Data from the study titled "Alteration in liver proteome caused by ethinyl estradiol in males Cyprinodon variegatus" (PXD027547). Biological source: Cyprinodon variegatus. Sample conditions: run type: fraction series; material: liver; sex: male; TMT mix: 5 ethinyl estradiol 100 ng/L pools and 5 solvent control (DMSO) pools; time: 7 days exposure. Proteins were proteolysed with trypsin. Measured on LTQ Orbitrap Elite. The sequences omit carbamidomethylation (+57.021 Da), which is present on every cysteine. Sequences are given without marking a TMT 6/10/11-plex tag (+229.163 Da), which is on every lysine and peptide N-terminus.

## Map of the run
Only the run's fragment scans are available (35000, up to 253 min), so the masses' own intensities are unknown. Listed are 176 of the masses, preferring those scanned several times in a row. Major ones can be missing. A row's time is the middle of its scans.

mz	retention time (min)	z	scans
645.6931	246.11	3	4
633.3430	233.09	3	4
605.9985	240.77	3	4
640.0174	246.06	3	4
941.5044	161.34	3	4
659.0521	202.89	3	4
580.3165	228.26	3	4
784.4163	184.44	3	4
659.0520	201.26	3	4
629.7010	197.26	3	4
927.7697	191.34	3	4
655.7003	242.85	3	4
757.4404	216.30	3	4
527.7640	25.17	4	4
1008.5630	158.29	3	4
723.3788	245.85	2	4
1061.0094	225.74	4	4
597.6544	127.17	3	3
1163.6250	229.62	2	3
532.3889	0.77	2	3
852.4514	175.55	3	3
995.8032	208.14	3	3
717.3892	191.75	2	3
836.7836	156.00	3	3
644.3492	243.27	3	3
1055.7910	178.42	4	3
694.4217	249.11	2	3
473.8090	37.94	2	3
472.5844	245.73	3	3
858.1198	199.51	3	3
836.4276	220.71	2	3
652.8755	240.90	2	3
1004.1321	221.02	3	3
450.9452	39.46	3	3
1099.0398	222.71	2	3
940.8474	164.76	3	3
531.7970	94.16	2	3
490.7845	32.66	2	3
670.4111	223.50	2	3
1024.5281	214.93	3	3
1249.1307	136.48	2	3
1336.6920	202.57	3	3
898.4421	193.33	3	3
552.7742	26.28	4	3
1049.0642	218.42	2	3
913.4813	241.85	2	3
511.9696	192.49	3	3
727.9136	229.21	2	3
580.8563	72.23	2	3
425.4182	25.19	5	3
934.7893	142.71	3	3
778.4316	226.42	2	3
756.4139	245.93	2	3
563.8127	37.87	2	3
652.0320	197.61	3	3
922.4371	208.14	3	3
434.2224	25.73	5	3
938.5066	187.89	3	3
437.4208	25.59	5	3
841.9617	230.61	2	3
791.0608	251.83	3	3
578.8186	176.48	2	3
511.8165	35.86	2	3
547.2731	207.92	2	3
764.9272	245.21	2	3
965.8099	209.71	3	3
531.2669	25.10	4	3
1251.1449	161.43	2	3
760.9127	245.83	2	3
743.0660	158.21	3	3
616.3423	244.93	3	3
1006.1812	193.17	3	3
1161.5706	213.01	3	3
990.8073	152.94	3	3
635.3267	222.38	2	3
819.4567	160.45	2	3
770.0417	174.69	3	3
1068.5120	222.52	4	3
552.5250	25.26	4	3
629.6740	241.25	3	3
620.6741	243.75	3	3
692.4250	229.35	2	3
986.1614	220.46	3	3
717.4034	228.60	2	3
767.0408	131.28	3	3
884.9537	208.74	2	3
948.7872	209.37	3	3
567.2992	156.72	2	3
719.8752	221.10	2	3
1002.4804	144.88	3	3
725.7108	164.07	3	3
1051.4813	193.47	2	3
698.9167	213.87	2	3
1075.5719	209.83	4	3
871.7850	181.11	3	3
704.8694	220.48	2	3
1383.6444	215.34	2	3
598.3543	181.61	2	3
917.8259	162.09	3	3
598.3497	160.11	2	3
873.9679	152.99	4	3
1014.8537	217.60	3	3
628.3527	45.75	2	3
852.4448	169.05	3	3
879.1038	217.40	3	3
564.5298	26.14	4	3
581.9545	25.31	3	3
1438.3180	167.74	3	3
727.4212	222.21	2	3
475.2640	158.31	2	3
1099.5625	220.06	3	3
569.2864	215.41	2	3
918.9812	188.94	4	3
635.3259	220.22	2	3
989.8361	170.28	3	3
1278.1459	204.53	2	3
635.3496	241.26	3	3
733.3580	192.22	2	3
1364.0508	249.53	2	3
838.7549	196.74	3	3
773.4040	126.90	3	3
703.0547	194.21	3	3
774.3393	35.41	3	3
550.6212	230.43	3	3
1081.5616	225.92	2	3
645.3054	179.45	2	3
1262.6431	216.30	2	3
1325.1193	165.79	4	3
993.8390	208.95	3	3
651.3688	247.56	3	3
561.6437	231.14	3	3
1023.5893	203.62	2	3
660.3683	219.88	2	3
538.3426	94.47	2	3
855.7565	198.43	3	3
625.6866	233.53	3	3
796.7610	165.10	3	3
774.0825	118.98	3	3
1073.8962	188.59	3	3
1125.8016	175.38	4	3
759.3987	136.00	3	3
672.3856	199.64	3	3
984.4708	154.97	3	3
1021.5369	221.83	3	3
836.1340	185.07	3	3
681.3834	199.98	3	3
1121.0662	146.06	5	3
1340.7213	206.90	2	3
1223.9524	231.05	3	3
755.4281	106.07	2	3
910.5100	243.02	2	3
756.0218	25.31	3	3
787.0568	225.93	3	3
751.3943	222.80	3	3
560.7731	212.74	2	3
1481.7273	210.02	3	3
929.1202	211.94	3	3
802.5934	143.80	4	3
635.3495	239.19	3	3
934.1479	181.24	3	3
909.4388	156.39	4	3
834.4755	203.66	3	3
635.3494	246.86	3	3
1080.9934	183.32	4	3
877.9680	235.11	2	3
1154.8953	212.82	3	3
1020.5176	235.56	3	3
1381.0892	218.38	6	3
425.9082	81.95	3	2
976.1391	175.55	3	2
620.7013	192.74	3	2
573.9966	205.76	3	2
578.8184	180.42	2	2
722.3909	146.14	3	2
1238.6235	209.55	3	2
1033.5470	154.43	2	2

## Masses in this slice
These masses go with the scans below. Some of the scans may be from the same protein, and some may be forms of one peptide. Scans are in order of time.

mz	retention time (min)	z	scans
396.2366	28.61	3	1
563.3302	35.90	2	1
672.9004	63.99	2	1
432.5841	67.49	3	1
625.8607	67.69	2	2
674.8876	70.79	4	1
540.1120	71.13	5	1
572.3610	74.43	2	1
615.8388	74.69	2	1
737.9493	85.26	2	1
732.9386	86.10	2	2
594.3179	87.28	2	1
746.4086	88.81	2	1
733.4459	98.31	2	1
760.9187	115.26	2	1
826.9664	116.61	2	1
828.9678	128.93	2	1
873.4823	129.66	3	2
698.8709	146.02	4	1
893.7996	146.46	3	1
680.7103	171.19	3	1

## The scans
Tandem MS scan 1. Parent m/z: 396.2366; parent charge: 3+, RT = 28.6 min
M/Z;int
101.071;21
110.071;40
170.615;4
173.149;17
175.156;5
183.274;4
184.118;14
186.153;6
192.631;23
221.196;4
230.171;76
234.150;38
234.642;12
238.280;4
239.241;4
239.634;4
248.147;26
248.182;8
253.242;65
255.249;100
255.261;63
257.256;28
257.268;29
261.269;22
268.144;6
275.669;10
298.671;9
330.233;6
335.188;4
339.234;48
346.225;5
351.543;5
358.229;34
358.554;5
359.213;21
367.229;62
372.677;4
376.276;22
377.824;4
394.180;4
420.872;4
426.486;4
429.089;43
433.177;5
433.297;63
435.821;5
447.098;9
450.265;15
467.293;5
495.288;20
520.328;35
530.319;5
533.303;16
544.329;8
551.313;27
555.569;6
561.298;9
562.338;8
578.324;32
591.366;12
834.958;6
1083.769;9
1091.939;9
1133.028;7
Possible identities: {"HQTASGK": "firm"}
From: Apolipoprotein Bb, tandem duplicate 2 (A0A3Q2C8H7)
Marked peaks: y1 376.28 | y2 433.30 | y3 520.33 | y4 591.37 | b1 367.23 | b1++ 184.12 | b2 495.29 | b2++ 248.15 | b3++ 298.67 | b2-NH3++ 239.63 | b3-H2O 578.32 | a1 339.23 | a2 467.29 | imm(Q) 101.07 | imm(H) 110.07 | cleaved tag 230.17

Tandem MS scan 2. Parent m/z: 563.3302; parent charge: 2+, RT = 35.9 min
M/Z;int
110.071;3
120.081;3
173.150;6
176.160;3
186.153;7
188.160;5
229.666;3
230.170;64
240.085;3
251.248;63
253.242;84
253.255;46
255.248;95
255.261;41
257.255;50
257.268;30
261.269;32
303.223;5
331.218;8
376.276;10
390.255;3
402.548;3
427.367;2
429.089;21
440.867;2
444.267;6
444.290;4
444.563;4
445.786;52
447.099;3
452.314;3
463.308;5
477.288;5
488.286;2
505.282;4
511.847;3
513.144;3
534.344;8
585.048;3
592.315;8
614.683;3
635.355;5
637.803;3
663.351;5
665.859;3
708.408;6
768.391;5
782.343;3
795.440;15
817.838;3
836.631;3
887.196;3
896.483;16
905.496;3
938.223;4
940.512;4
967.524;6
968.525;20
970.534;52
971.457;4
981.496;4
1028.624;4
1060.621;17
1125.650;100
Possible identities: {"TSSSASK": "fair"}
From: Lamin A (A0A3Q2EGX0), if the peptide is right
Marked peaks: y1 376.28 | y2 463.31 | y3 534.34 | y5 708.41 | y6 795.44 | b1 331.22 | b3 505.28 | b4 592.32 | b5 663.35 | a1 303.22 | a2 390.26 | a3 477.29 | a5 635.36 | precursor 1125.65 | cleaved tag 230.17

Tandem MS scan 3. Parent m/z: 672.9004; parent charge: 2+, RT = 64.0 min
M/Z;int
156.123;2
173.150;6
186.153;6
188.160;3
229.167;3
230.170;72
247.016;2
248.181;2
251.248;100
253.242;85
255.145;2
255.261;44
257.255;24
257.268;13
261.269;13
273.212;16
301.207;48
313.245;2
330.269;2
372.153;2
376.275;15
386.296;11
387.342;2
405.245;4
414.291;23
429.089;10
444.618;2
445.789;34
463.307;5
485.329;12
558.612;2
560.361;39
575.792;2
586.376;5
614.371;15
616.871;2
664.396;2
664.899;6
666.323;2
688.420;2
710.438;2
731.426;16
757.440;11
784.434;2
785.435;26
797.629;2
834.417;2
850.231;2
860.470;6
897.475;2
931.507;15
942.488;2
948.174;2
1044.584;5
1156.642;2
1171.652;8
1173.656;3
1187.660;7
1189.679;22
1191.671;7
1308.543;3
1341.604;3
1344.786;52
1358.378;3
Possible identities: {"AIAEGNPSK": "firm"}
From: Apolipoprotein Bb, tandem duplicate 2 (A0A3Q2C8H7)
Marked peaks: y1 376.28 | y2 463.31 | y3 560.36 | y5 731.43 | y6 860.47 | y7 931.51 | y8 1044.58 | b1 301.21 | b2 414.29 | b3 485.33 | b4 614.37 | b6 785.44 | a1 273.21 | a2 386.30 | a4 586.38 | a6 757.44 | precursor 1344.79 | int AEGN 372.15 | cleaved tag 230.17

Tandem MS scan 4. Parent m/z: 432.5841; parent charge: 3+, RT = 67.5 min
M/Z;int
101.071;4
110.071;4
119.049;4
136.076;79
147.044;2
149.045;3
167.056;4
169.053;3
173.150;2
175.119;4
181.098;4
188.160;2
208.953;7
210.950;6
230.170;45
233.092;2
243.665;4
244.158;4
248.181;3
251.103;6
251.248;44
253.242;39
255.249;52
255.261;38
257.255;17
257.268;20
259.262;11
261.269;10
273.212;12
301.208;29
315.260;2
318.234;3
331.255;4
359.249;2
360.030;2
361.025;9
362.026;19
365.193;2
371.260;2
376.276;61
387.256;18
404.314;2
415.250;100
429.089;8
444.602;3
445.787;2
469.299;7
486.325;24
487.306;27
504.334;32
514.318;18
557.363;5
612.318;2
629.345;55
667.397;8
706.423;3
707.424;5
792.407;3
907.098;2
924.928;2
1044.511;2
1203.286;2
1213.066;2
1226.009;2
Possible identities: {"ANVDYQK": "firm"}
From: S-adenosylmethionine synthase (A0A3Q2E5V5)
Marked peaks: y1 376.28 | y2 504.33 | y3 667.40 | b1 301.21 | b2 415.25 | b3 514.32 | b4 629.35 | b5 792.41 | y1-NH3 359.25 | y2-NH3 487.31 | y2-NH3++ 244.16 | b4-NH3 612.32 | a1 273.21 | a2 387.26 | a3 486.33 | imm(Q) 101.07 | imm(Y) 136.08 | cleaved tag 230.17

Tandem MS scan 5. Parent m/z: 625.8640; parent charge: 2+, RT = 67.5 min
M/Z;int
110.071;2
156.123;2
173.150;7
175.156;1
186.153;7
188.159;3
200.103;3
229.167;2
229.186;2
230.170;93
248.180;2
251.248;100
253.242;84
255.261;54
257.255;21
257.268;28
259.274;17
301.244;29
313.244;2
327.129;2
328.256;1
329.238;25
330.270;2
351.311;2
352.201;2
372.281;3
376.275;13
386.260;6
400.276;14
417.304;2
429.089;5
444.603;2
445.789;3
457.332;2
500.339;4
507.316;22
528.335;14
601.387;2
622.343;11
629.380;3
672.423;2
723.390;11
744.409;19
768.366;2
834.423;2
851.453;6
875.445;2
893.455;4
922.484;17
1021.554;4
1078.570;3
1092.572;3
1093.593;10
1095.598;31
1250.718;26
Possible identities: {"VAQTDMK": "firm"}
From: Apolipoprotein Bb, tandem duplicate 2 (A0A3Q2C8H7)
Marked peaks: y1 376.28 | y2 507.32 | y3 622.34 | y4 723.39 | y5 851.45 | y6 922.48 | b1 329.24 | b2 400.28 | b3 528.34 | b4 629.38 | b5 744.41 | b6 875.45 | y5-NH3 834.42 | a1 301.24 | a2 372.28 | a3 500.34 | a4 601.39 | precursor 1250.72 | cleaved tag 230.17

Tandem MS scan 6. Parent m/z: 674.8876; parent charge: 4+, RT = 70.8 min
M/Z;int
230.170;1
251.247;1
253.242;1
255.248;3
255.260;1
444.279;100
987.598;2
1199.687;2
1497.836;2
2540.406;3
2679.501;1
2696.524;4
Possible identities: {"KREDINPADKPQIEEAR": "tentative"}
From: Carboxymethylenebutenolidase homolog (A0A3Q2DTG9), if the peptide is right
Marked peaks: y8 1199.69 | b4 987.60 | b9 1497.84 | precursor 2696.52 | cleaved tag 230.17

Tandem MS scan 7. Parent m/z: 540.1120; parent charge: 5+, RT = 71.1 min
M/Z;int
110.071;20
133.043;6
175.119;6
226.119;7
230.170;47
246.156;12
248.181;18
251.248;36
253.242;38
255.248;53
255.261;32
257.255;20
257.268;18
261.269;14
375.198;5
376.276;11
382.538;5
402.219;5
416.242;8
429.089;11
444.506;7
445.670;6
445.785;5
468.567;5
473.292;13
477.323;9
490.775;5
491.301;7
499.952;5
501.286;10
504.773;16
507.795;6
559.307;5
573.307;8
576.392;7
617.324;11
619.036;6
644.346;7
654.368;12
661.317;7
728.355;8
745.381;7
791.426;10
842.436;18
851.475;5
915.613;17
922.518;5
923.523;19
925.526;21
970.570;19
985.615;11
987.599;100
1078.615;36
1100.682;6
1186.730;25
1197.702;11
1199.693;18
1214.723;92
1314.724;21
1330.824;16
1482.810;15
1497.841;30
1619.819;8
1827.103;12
Possible identities: {"KREDINPADKPQIEEAR": "firm"}
From: Carboxymethylenebutenolidase homolog (A0A3Q2DTG9)
Marked peaks: y1 175.12 | y2 246.16 | y3 375.20 | y5 617.32 | y6 745.38 | y7 842.44 | y8 1199.69 | y9 1314.72 | y11 1482.81 | b4 987.60 | b5 1100.68 | b6 1214.72 | b9 1497.84 | b9+++ 499.95 | b10+++ 619.04 | y6-NH3 728.36 | b4-NH3 970.57 | b6-NH3 1197.70 | a6 1186.73 | cleaved tag 230.17

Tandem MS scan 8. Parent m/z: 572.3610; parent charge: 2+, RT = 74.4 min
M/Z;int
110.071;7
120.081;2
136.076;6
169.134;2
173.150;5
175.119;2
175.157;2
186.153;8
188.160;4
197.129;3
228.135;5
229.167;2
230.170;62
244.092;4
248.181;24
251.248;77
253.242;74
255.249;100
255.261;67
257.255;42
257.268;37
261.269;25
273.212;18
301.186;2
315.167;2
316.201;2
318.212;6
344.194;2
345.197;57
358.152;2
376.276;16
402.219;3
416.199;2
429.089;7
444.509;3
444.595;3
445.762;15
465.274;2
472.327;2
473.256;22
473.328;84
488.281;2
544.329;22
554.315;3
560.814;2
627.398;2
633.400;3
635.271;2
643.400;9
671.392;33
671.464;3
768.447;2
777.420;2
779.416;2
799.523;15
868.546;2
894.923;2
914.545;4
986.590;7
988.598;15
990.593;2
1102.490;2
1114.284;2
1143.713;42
Possible identities: {"DGAVVPK": "good"}
From: S-adenosylmethionine synthase (A0A3Q2E5V5)
Marked peaks: y1 376.28 | y2 473.33 | y4 671.46 | y6 799.52 | b1 345.20 | b2 402.22 | b3 473.26 | b5 671.39 | b6 768.45 | b4-H2O 554.32 | a5 643.40 | precursor 1143.71 | int GAV 228.14 | cleaved tag 230.17

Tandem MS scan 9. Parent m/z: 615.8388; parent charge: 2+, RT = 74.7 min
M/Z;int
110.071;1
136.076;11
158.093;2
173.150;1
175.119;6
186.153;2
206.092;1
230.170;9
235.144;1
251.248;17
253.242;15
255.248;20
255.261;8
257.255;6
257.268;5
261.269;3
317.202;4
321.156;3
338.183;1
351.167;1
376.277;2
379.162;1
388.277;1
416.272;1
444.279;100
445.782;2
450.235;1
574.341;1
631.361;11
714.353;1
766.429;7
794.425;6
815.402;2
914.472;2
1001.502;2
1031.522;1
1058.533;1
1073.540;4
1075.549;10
Possible identities: {"SVTGGYVYR": "firm"}
From: HHIP like 1 (A0A3Q2EC14)
Marked peaks: y1 175.12 | y2 338.18 | y6 714.35 | y7 815.40 | y8 914.47 | b1 317.20 | b2 416.27 | b4 574.34 | b5 631.36 | b6 794.43 | y1-NH3 158.09 | y2-NH3 321.16 | a2 388.28 | a6 766.43 | imm(Y) 136.08 | cleaved tag 230.17

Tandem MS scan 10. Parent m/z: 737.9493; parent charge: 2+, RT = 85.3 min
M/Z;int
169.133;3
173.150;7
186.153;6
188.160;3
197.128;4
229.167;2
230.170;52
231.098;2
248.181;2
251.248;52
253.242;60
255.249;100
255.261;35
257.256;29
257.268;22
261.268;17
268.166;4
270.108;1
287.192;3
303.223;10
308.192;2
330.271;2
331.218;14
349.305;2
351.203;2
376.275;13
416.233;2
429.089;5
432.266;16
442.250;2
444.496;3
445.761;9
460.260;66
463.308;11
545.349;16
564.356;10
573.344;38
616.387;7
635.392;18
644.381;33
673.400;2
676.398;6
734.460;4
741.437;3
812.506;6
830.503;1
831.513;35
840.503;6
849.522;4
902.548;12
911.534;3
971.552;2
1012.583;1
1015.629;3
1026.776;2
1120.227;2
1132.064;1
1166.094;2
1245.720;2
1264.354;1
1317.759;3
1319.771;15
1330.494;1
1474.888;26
Possible identities: {"TEIAPVATSK": "firm"}
From: Coatomer subunit gamma (A0A3Q2E3N3)
Marked peaks: y1 376.28 | y2 463.31 | y3 564.36 | y4 635.39 | y5 734.46 | y6 831.51 | y7 902.55 | y8 1015.63 | b1 331.22 | b2 460.26 | b3 573.34 | b4 644.38 | b5 741.44 | b6 840.50 | b7 911.53 | b8 1012.58 | b2-H2O 442.25 | a1 303.22 | a2 432.27 | a3 545.35 | a4 616.39 | a6 812.51 | precursor 1474.89 | int APV 268.17 | cleaved tag 230.17

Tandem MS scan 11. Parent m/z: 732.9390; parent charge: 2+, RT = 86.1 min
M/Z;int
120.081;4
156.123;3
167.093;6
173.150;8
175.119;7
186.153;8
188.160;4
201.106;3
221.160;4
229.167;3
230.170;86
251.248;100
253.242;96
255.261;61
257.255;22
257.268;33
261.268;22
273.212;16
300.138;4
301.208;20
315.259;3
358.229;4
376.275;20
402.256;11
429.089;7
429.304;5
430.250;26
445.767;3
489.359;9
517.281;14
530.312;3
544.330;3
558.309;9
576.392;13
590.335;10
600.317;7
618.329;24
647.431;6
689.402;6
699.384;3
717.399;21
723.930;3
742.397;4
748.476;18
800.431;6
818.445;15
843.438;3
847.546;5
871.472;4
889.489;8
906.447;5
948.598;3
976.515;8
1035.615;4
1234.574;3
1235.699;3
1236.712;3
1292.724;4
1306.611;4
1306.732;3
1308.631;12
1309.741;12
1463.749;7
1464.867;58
Possible identities: {"AESTVTASLK": "firm"}
From: Apolipoprotein Bb, tandem duplicate 2 (A0A3Q2C8H7)
Marked peaks: y1 376.28 | y2 489.36 | y3 576.39 | y4 647.43 | y5 748.48 | y6 847.55 | y7 948.60 | y8 1035.62 | b1 301.21 | b2 430.25 | b3 517.28 | b4 618.33 | b5 717.40 | b6 818.45 | b7 889.49 | b8 976.52 | b4-H2O 600.32 | b5-H2O 699.38 | b6-H2O 800.43 | b7-H2O 871.47 | a1 273.21 | a2 402.26 | a4 590.34 | a5 689.40 | precursor-H2O++ 723.93 | precursor 1464.87 | cleaved tag 230.17

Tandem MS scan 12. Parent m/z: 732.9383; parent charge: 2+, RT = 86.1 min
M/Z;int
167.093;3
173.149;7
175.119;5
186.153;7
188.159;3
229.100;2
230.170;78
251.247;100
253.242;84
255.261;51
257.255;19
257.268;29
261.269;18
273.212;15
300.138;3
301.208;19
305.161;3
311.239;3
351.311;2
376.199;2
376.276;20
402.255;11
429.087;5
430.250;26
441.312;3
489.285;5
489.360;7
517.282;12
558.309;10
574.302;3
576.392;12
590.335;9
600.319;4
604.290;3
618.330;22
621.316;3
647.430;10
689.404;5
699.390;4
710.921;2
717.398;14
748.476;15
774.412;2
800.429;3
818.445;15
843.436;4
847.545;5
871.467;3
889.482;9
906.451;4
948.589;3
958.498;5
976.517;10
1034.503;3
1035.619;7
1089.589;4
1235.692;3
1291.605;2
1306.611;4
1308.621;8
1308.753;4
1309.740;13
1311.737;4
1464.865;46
The same precursor as scan 11 and at about the same time. Shared peaks include scan 11's y1, y2, y3, y4, y5, y6, y7 and y8.
Possible identities: {"AESTVTASLK": "firm"}
From: Apolipoprotein Bb, tandem duplicate 2 (A0A3Q2C8H7)
Marked peaks: y1 376.28 | y2 489.36 | y3 576.39 | y4 647.43 | y5 748.48 | y6 847.55 | y7 948.59 | y8 1035.62 | b1 301.21 | b2 430.25 | b3 517.28 | b4 618.33 | b5 717.40 | b6 818.45 | b7 889.48 | b8 976.52 | b9 1089.59 | b4-H2O 600.32 | b5-H2O 699.39 | b6-H2O 800.43 | b7-H2O 871.47 | b8-H2O 958.50 | a1 273.21 | a2 402.26 | a3 489.29 | a4 590.34 | a5 689.40 | precursor 1464.87 | cleaved tag 230.17

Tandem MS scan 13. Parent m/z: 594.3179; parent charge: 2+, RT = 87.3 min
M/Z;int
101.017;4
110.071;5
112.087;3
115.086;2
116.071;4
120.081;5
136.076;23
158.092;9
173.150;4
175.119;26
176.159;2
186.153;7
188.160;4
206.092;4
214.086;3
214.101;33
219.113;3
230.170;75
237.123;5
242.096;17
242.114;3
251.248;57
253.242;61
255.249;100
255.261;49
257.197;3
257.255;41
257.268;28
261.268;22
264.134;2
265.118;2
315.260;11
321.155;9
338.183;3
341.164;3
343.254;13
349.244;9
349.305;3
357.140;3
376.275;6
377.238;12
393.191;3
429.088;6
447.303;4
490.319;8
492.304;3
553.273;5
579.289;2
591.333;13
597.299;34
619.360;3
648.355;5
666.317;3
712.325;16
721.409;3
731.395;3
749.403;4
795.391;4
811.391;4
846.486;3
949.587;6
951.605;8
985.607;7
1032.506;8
Possible identities: {"FVN[Deamidated]GTTYR": "firm"}
From: PRO8NT domain-containing protein (A0A3Q2DZD3)
Marked peaks: y1 175.12 | y2 338.18 | y5 597.30 | y6 712.33 | y7 811.39 | b1 377.24 | b3 591.33 | b4 648.36 | b5 749.40 | y1-NH3 158.09 | y2-NH3 321.16 | y5-H2O 579.29 | b5-H2O 731.40 | a1 349.24 | a5 721.41 | imm(R-NH3) 112.09 | imm(F) 120.08 | imm(Y) 136.08 | cleaved tag 230.17

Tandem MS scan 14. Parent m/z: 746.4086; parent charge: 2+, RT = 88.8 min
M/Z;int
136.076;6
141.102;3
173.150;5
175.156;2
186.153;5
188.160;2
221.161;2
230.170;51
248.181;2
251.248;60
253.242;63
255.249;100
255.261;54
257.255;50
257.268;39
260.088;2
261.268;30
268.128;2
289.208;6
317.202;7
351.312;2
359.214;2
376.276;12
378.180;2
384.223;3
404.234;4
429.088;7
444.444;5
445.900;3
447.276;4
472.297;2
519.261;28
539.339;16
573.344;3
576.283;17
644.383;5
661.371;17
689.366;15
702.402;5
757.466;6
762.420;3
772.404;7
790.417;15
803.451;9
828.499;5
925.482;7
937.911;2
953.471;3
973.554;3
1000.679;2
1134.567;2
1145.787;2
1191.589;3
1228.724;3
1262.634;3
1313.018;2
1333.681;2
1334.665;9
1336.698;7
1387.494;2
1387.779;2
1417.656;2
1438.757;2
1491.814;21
Possible identities: {"SSDGITYYK": "firm"}
From: Desmocollin 1 (DSC1, A0A3Q2EI33)
Marked peaks: y1 376.28 | y2 539.34 | y3 702.40 | y4 803.45 | y6 973.55 | b1 317.20 | b2 404.23 | b3 519.26 | b4 576.28 | b5 689.37 | b6 790.42 | b7 953.47 | b6-H2O 772.40 | a1 289.21 | a5 661.37 | a6 762.42 | a7 925.48 | precursor 1491.81 | imm(Y) 136.08 | cleaved tag 230.17

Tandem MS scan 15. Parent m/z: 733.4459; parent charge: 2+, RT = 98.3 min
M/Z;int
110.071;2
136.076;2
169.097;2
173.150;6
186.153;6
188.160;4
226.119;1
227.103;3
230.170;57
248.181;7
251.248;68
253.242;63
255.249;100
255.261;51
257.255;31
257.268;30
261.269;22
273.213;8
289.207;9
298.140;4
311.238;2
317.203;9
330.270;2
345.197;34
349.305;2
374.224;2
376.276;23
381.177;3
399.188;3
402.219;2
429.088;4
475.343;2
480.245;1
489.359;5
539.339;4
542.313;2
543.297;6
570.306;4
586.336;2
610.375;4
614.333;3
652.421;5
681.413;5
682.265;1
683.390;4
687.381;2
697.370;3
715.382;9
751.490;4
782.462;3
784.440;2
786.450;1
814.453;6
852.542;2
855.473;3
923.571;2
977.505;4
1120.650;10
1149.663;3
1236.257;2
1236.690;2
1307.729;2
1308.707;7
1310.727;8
Possible identities: {"SPEATVYLK": "good"}
From: Apolipoprotein Bb, tandem duplicate 2 (A0A3Q2C8H7)
Marked peaks: y1 376.28 | y2 489.36 | y3 652.42 | y4 751.49 | y5 852.54 | y6 923.57 | y8 1149.66 | b1 317.20 | b3 543.30 | b4 614.33 | b5 715.38 | b6 814.45 | b7 977.51 | b5-H2O 697.37 | a1 289.21 | a4 586.34 | a6 786.45 | imm(Y) 136.08 | cleaved tag 230.17

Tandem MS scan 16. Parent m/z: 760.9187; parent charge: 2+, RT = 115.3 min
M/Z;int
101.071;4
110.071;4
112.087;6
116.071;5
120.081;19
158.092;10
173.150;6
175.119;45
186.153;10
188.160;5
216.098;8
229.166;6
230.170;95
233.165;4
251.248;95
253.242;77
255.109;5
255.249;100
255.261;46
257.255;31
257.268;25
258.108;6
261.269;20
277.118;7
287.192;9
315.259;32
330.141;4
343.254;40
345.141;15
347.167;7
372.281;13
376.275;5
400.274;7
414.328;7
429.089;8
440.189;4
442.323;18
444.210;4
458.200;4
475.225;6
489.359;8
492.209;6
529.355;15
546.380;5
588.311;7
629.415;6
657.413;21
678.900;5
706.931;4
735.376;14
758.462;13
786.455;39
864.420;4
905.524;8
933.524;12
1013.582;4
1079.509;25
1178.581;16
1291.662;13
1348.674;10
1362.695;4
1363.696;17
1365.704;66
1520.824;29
Possible identities: {"LVSQEFLQGDR": "firm"}
From: HHIP like 1 (A0A3Q2EC14)
Marked peaks: y1 175.12 | y3 347.17 | y4 475.23 | y5 588.31 | y6 735.38 | y7 864.42 | y9 1079.51 | y10 1178.58 | b1 343.25 | b2 442.32 | b3 529.36 | b4 657.41 | b5 786.46 | b6 933.52 | y1-NH3 158.09 | y3-NH3 330.14 | y4-NH3 458.20 | a1 315.26 | a2 414.33 | a4 629.42 | a5 758.46 | a6 905.52 | precursor 1520.82 | int SQE 345.14 | int VSQE 444.21 | int SQEF 492.21 | imm(Q) 101.07 | imm(R-NH3) 112.09 | imm(F) 120.08 | cleaved tag 230.17

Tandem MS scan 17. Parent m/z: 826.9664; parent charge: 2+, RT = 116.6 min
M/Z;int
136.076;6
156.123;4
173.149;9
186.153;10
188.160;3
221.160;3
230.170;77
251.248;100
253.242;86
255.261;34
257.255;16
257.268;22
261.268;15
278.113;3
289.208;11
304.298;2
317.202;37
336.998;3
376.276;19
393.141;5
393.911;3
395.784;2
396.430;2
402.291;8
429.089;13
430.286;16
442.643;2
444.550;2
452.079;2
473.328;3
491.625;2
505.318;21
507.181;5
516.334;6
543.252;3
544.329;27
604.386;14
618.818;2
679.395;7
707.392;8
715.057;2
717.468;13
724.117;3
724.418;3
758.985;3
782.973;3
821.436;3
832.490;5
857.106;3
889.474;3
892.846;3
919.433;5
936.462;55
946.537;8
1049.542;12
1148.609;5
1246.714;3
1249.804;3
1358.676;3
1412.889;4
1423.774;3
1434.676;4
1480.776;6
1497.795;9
Possible identities: {"SLNYNDLVEK": "firm"}
From: Apolipoprotein Bb, tandem duplicate 2 (A0A3Q2C8H7)
Marked peaks: y1 376.28 | y2 505.32 | y3 604.39 | y4 717.47 | y5 832.49 | y6 946.54 | b1 317.20 | b2 430.29 | b3 544.33 | b4 707.39 | b5 821.44 | b6 936.46 | b7 1049.54 | b8 1148.61 | b6-NH3 919.43 | a1 289.21 | a2 402.29 | a3 516.33 | a4 679.40 | int YND 393.14 | int NYND 507.18 | imm(Y) 136.08 | cleaved tag 230.17

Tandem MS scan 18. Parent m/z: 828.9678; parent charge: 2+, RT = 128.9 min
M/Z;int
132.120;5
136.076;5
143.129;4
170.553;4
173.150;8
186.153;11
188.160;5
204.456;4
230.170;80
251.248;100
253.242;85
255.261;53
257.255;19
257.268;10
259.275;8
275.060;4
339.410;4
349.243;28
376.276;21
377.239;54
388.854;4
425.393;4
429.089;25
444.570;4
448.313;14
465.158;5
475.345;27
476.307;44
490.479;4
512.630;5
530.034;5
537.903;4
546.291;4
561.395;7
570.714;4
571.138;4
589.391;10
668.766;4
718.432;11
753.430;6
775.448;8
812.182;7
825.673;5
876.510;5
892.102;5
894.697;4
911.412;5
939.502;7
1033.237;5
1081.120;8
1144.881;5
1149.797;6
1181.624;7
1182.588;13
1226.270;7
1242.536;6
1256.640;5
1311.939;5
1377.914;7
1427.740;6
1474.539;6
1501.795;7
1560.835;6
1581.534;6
Possible identities: {"FVIEGEYDVK": "firm"}
From: Apolipoprotein Bb, tandem duplicate 2 (A0A3Q2C8H7)
Marked peaks: y1 376.28 | y2 475.35 | y4 753.43 | y6 939.50 | y8 1181.62 | b1 377.24 | b2 476.31 | b3 589.39 | b4 718.43 | b5 775.45 | b8 1182.59 | a1 349.24 | a2 448.31 | a3 561.40 | int GEYD 465.16 | imm(Y) 136.08 | cleaved tag 230.17

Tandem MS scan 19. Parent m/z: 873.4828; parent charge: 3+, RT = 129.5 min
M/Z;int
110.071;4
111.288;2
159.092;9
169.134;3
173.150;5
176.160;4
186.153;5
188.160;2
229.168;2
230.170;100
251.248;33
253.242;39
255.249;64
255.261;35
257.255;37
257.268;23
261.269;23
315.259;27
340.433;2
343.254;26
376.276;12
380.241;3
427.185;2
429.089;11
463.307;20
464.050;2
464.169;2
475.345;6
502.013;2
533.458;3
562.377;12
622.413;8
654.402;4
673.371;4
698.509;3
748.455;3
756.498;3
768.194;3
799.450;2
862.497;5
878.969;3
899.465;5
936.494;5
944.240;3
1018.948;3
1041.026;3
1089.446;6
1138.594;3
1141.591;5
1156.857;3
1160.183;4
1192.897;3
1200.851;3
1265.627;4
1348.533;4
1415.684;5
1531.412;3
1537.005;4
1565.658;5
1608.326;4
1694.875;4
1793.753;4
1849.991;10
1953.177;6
Possible identities: {"IPVDDKDLEGTDNWVSK": "firm"}
From: Desmocollin 1 (DSC1, A0A3Q2EI33)
Marked peaks: y1 376.28 | y2 463.31 | y3 562.38 | y4 748.46 | y5 862.50 | y12 1849.99 | y16++ 1138.59 | b1 343.25 | b4 654.40 | b12++ 878.97 | a1 315.26 | int PVDD 427.19 | int PVDDKD 899.47 | imm(W) 159.09 | cleaved tag 230.17

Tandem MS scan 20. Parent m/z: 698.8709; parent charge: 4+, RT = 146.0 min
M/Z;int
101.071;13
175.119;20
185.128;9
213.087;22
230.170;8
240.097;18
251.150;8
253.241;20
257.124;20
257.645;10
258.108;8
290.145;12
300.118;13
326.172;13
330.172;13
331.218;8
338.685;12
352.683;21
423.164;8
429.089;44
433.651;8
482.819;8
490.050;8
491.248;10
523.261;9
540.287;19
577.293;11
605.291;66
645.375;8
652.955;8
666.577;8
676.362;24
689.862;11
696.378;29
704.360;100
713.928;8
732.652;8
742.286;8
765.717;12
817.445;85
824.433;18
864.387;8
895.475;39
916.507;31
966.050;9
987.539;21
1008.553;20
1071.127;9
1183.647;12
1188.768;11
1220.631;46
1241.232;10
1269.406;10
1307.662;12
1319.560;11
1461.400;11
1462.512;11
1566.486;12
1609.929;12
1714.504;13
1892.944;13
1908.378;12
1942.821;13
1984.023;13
Possible identities: {"TCNVLVALEQQSPDIAQGVHIDR": "firm"}
From: S-adenosylmethionine synthase (A0A3Q2E5V5)
Marked peaks: y1 175.12 | y2 290.15 | y4 540.29 | y6 696.38 | y7 824.43 | y8 895.48 | y9 1008.55 | y11 1220.63 | y12 1307.66 | b1 331.22 | b2 491.25 | b3 605.29 | b4 704.36 | b5 817.45 | b6 916.51 | b7 987.54 | y4-NH3 523.26 | a3 577.29 | a4 676.36 | int AL 185.13 | int PD 213.09 | int EQ-H2O 240.10 | int HI 251.15 | int QQ 257.12 | int EQ 258.11 | int SPD 300.12 | int PDI 326.17 | imm(Q) 101.07 | cleaved tag 230.17

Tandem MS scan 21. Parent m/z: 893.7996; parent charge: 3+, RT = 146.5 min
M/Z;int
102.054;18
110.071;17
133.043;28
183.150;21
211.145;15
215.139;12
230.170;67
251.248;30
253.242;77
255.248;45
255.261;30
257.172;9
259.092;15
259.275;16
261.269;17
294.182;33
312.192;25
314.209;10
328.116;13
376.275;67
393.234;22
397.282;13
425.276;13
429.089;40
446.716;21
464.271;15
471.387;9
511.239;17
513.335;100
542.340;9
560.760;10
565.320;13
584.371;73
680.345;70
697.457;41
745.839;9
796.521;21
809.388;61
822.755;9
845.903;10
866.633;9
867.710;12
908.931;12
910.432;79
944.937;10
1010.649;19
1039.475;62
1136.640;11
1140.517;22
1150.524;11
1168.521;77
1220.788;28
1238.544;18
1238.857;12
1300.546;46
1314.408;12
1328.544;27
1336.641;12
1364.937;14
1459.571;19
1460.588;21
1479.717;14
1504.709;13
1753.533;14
Possible identities: {"YATDETEECMPLTIVLAHK": "firm"}
From: S-adenosylmethionine synthase (A0A3Q2E5V5)
Marked peaks: y1 376.28 | y2 513.34 | y2++ 257.17 | y3 584.37 | y4 697.46 | y5 796.52 | y7 1010.65 | y9 1220.79 | b1 393.23 | b2 464.27 | b3 565.32 | b4 680.35 | b5 809.39 | b6 910.43 | b7 1039.48 | b8 1168.52 | b9 1328.54 | b10 1459.57 | b8-H2O 1150.52 | int PL-CO 183.15 | int PL 211.15 | int LT 215.14 | int EE 259.09 | int PLT-H2O 294.18 | int PLT 312.19 | int TIV 314.21 | int IVLA 397.28 | int PLTI 425.28 | imm(E) 102.05 | imm(H) 110.07 | imm(C(cam)) 133.04 | cleaved tag 230.17

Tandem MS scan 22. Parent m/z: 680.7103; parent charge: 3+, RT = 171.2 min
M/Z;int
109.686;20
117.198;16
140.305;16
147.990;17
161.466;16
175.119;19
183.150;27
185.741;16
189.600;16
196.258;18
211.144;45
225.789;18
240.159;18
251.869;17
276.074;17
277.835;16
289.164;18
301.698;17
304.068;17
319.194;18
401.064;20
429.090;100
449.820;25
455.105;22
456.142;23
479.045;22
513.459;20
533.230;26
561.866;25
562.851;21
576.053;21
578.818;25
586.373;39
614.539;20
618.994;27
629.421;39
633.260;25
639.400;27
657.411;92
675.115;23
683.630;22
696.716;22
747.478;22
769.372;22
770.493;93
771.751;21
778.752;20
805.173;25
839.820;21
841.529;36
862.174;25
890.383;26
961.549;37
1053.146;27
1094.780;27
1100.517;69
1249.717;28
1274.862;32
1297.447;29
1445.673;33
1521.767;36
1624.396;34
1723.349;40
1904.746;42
Possible identities: {"GIVSALAVPLLEDDENR": "firm"}
From: Apolipoprotein Bb, tandem duplicate 2 (A0A3Q2C8H7)
Marked peaks: y1 175.12 | y2 289.16 | y4 533.23 | y7 890.38 | y9 1100.52 | b4 586.37 | b5 657.41 | b6 770.49 | b7 841.53 | b5-H2O 639.40 | a5 629.42

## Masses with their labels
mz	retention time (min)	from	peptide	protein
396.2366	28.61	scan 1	HQTASGK	Apolipoprotein Bb, tandem duplicate 2 (A0A3Q2C8H7)
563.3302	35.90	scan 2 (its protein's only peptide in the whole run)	TSSSASK (uncertain)	Lamin A (A0A3Q2EGX0), if the peptide is right (rests on one peptide)
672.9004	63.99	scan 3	AIAEGNPSK	Apolipoprotein Bb, tandem duplicate 2 (A0A3Q2C8H7)
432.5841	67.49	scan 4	ANVDYQK	S-adenosylmethionine synthase (A0A3Q2E5V5)
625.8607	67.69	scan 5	VAQTDMK	Apolipoprotein Bb, tandem duplicate 2 (A0A3Q2C8H7)
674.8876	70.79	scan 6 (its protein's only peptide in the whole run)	KREDINPADKPQIEEAR (uncertain)	Carboxymethylenebutenolidase homolog (A0A3Q2DTG9), if the peptide is right (rests on one peptide)
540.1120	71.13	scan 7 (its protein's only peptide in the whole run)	KREDINPADKPQIEEAR	Carboxymethylenebutenolidase homolog (A0A3Q2DTG9) (rests on one peptide)
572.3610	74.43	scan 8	DGAVVPK	S-adenosylmethionine synthase (A0A3Q2E5V5)
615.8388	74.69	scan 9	SVTGGYVYR	HHIP like 1 (A0A3Q2EC14)
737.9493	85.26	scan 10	TEIAPVATSK	Coatomer subunit gamma (A0A3Q2E3N3)
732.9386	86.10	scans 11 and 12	AESTVTASLK	Apolipoprotein Bb, tandem duplicate 2 (A0A3Q2C8H7)
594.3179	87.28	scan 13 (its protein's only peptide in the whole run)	FVN[Deamidated]GTTYR	PRO8NT domain-containing protein (A0A3Q2DZD3) (rests on one peptide)
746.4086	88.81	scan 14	SSDGITYYK	DSC1
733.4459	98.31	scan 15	SPEATVYLK	Apolipoprotein Bb, tandem duplicate 2 (A0A3Q2C8H7)
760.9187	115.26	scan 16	LVSQEFLQGDR	HHIP like 1 (A0A3Q2EC14)
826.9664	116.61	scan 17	SLNYNDLVEK	Apolipoprotein Bb, tandem duplicate 2 (A0A3Q2C8H7)
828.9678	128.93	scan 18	FVIEGEYDVK	Apolipoprotein Bb, tandem duplicate 2 (A0A3Q2C8H7)
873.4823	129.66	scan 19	IPVDDKDLEGTDNWVSK	DSC1
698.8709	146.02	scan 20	TCNVLVALEQQSPDIAQGVHIDR	S-adenosylmethionine synthase (A0A3Q2E5V5)
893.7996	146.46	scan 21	YATDETEECMPLTIVLAHK	S-adenosylmethionine synthase (A0A3Q2E5V5)
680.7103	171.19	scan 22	GIVSALAVPLLEDDENR	Apolipoprotein Bb, tandem duplicate 2 (A0A3Q2C8H7)

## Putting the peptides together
- Scans 1, 3, 5, 11, 12, 15, 17, 18 and 22: 8 peptides of Apolipoprotein Bb, tandem duplicate 2 (A0A3Q2C8H7). These scans cover residues 110-119, 136-152, 738-746, 1097-1106, 1172-1178, 1676-1682, 2261-2270 and 3268-3276 of its 3721 residues.
- Scans 4, 8, 20 and 21: 4 peptides of S-adenosylmethionine synthase (A0A3Q2E5V5). These scans cover residues 67-73, 95-117, 133-151 and 184-190 of its 387 residues.
- Scans 9 and 16: 2 peptides of HHIP like 1 (A0A3Q2EC14). These scans cover residues 489-497 and 687-697 of its 796 residues.
- Scans 14 and 19: 2 peptides of Desmocollin 1 (DSC1, A0A3Q2EI33). These scans cover residues 317-333 and 440-448 of its 851 residues.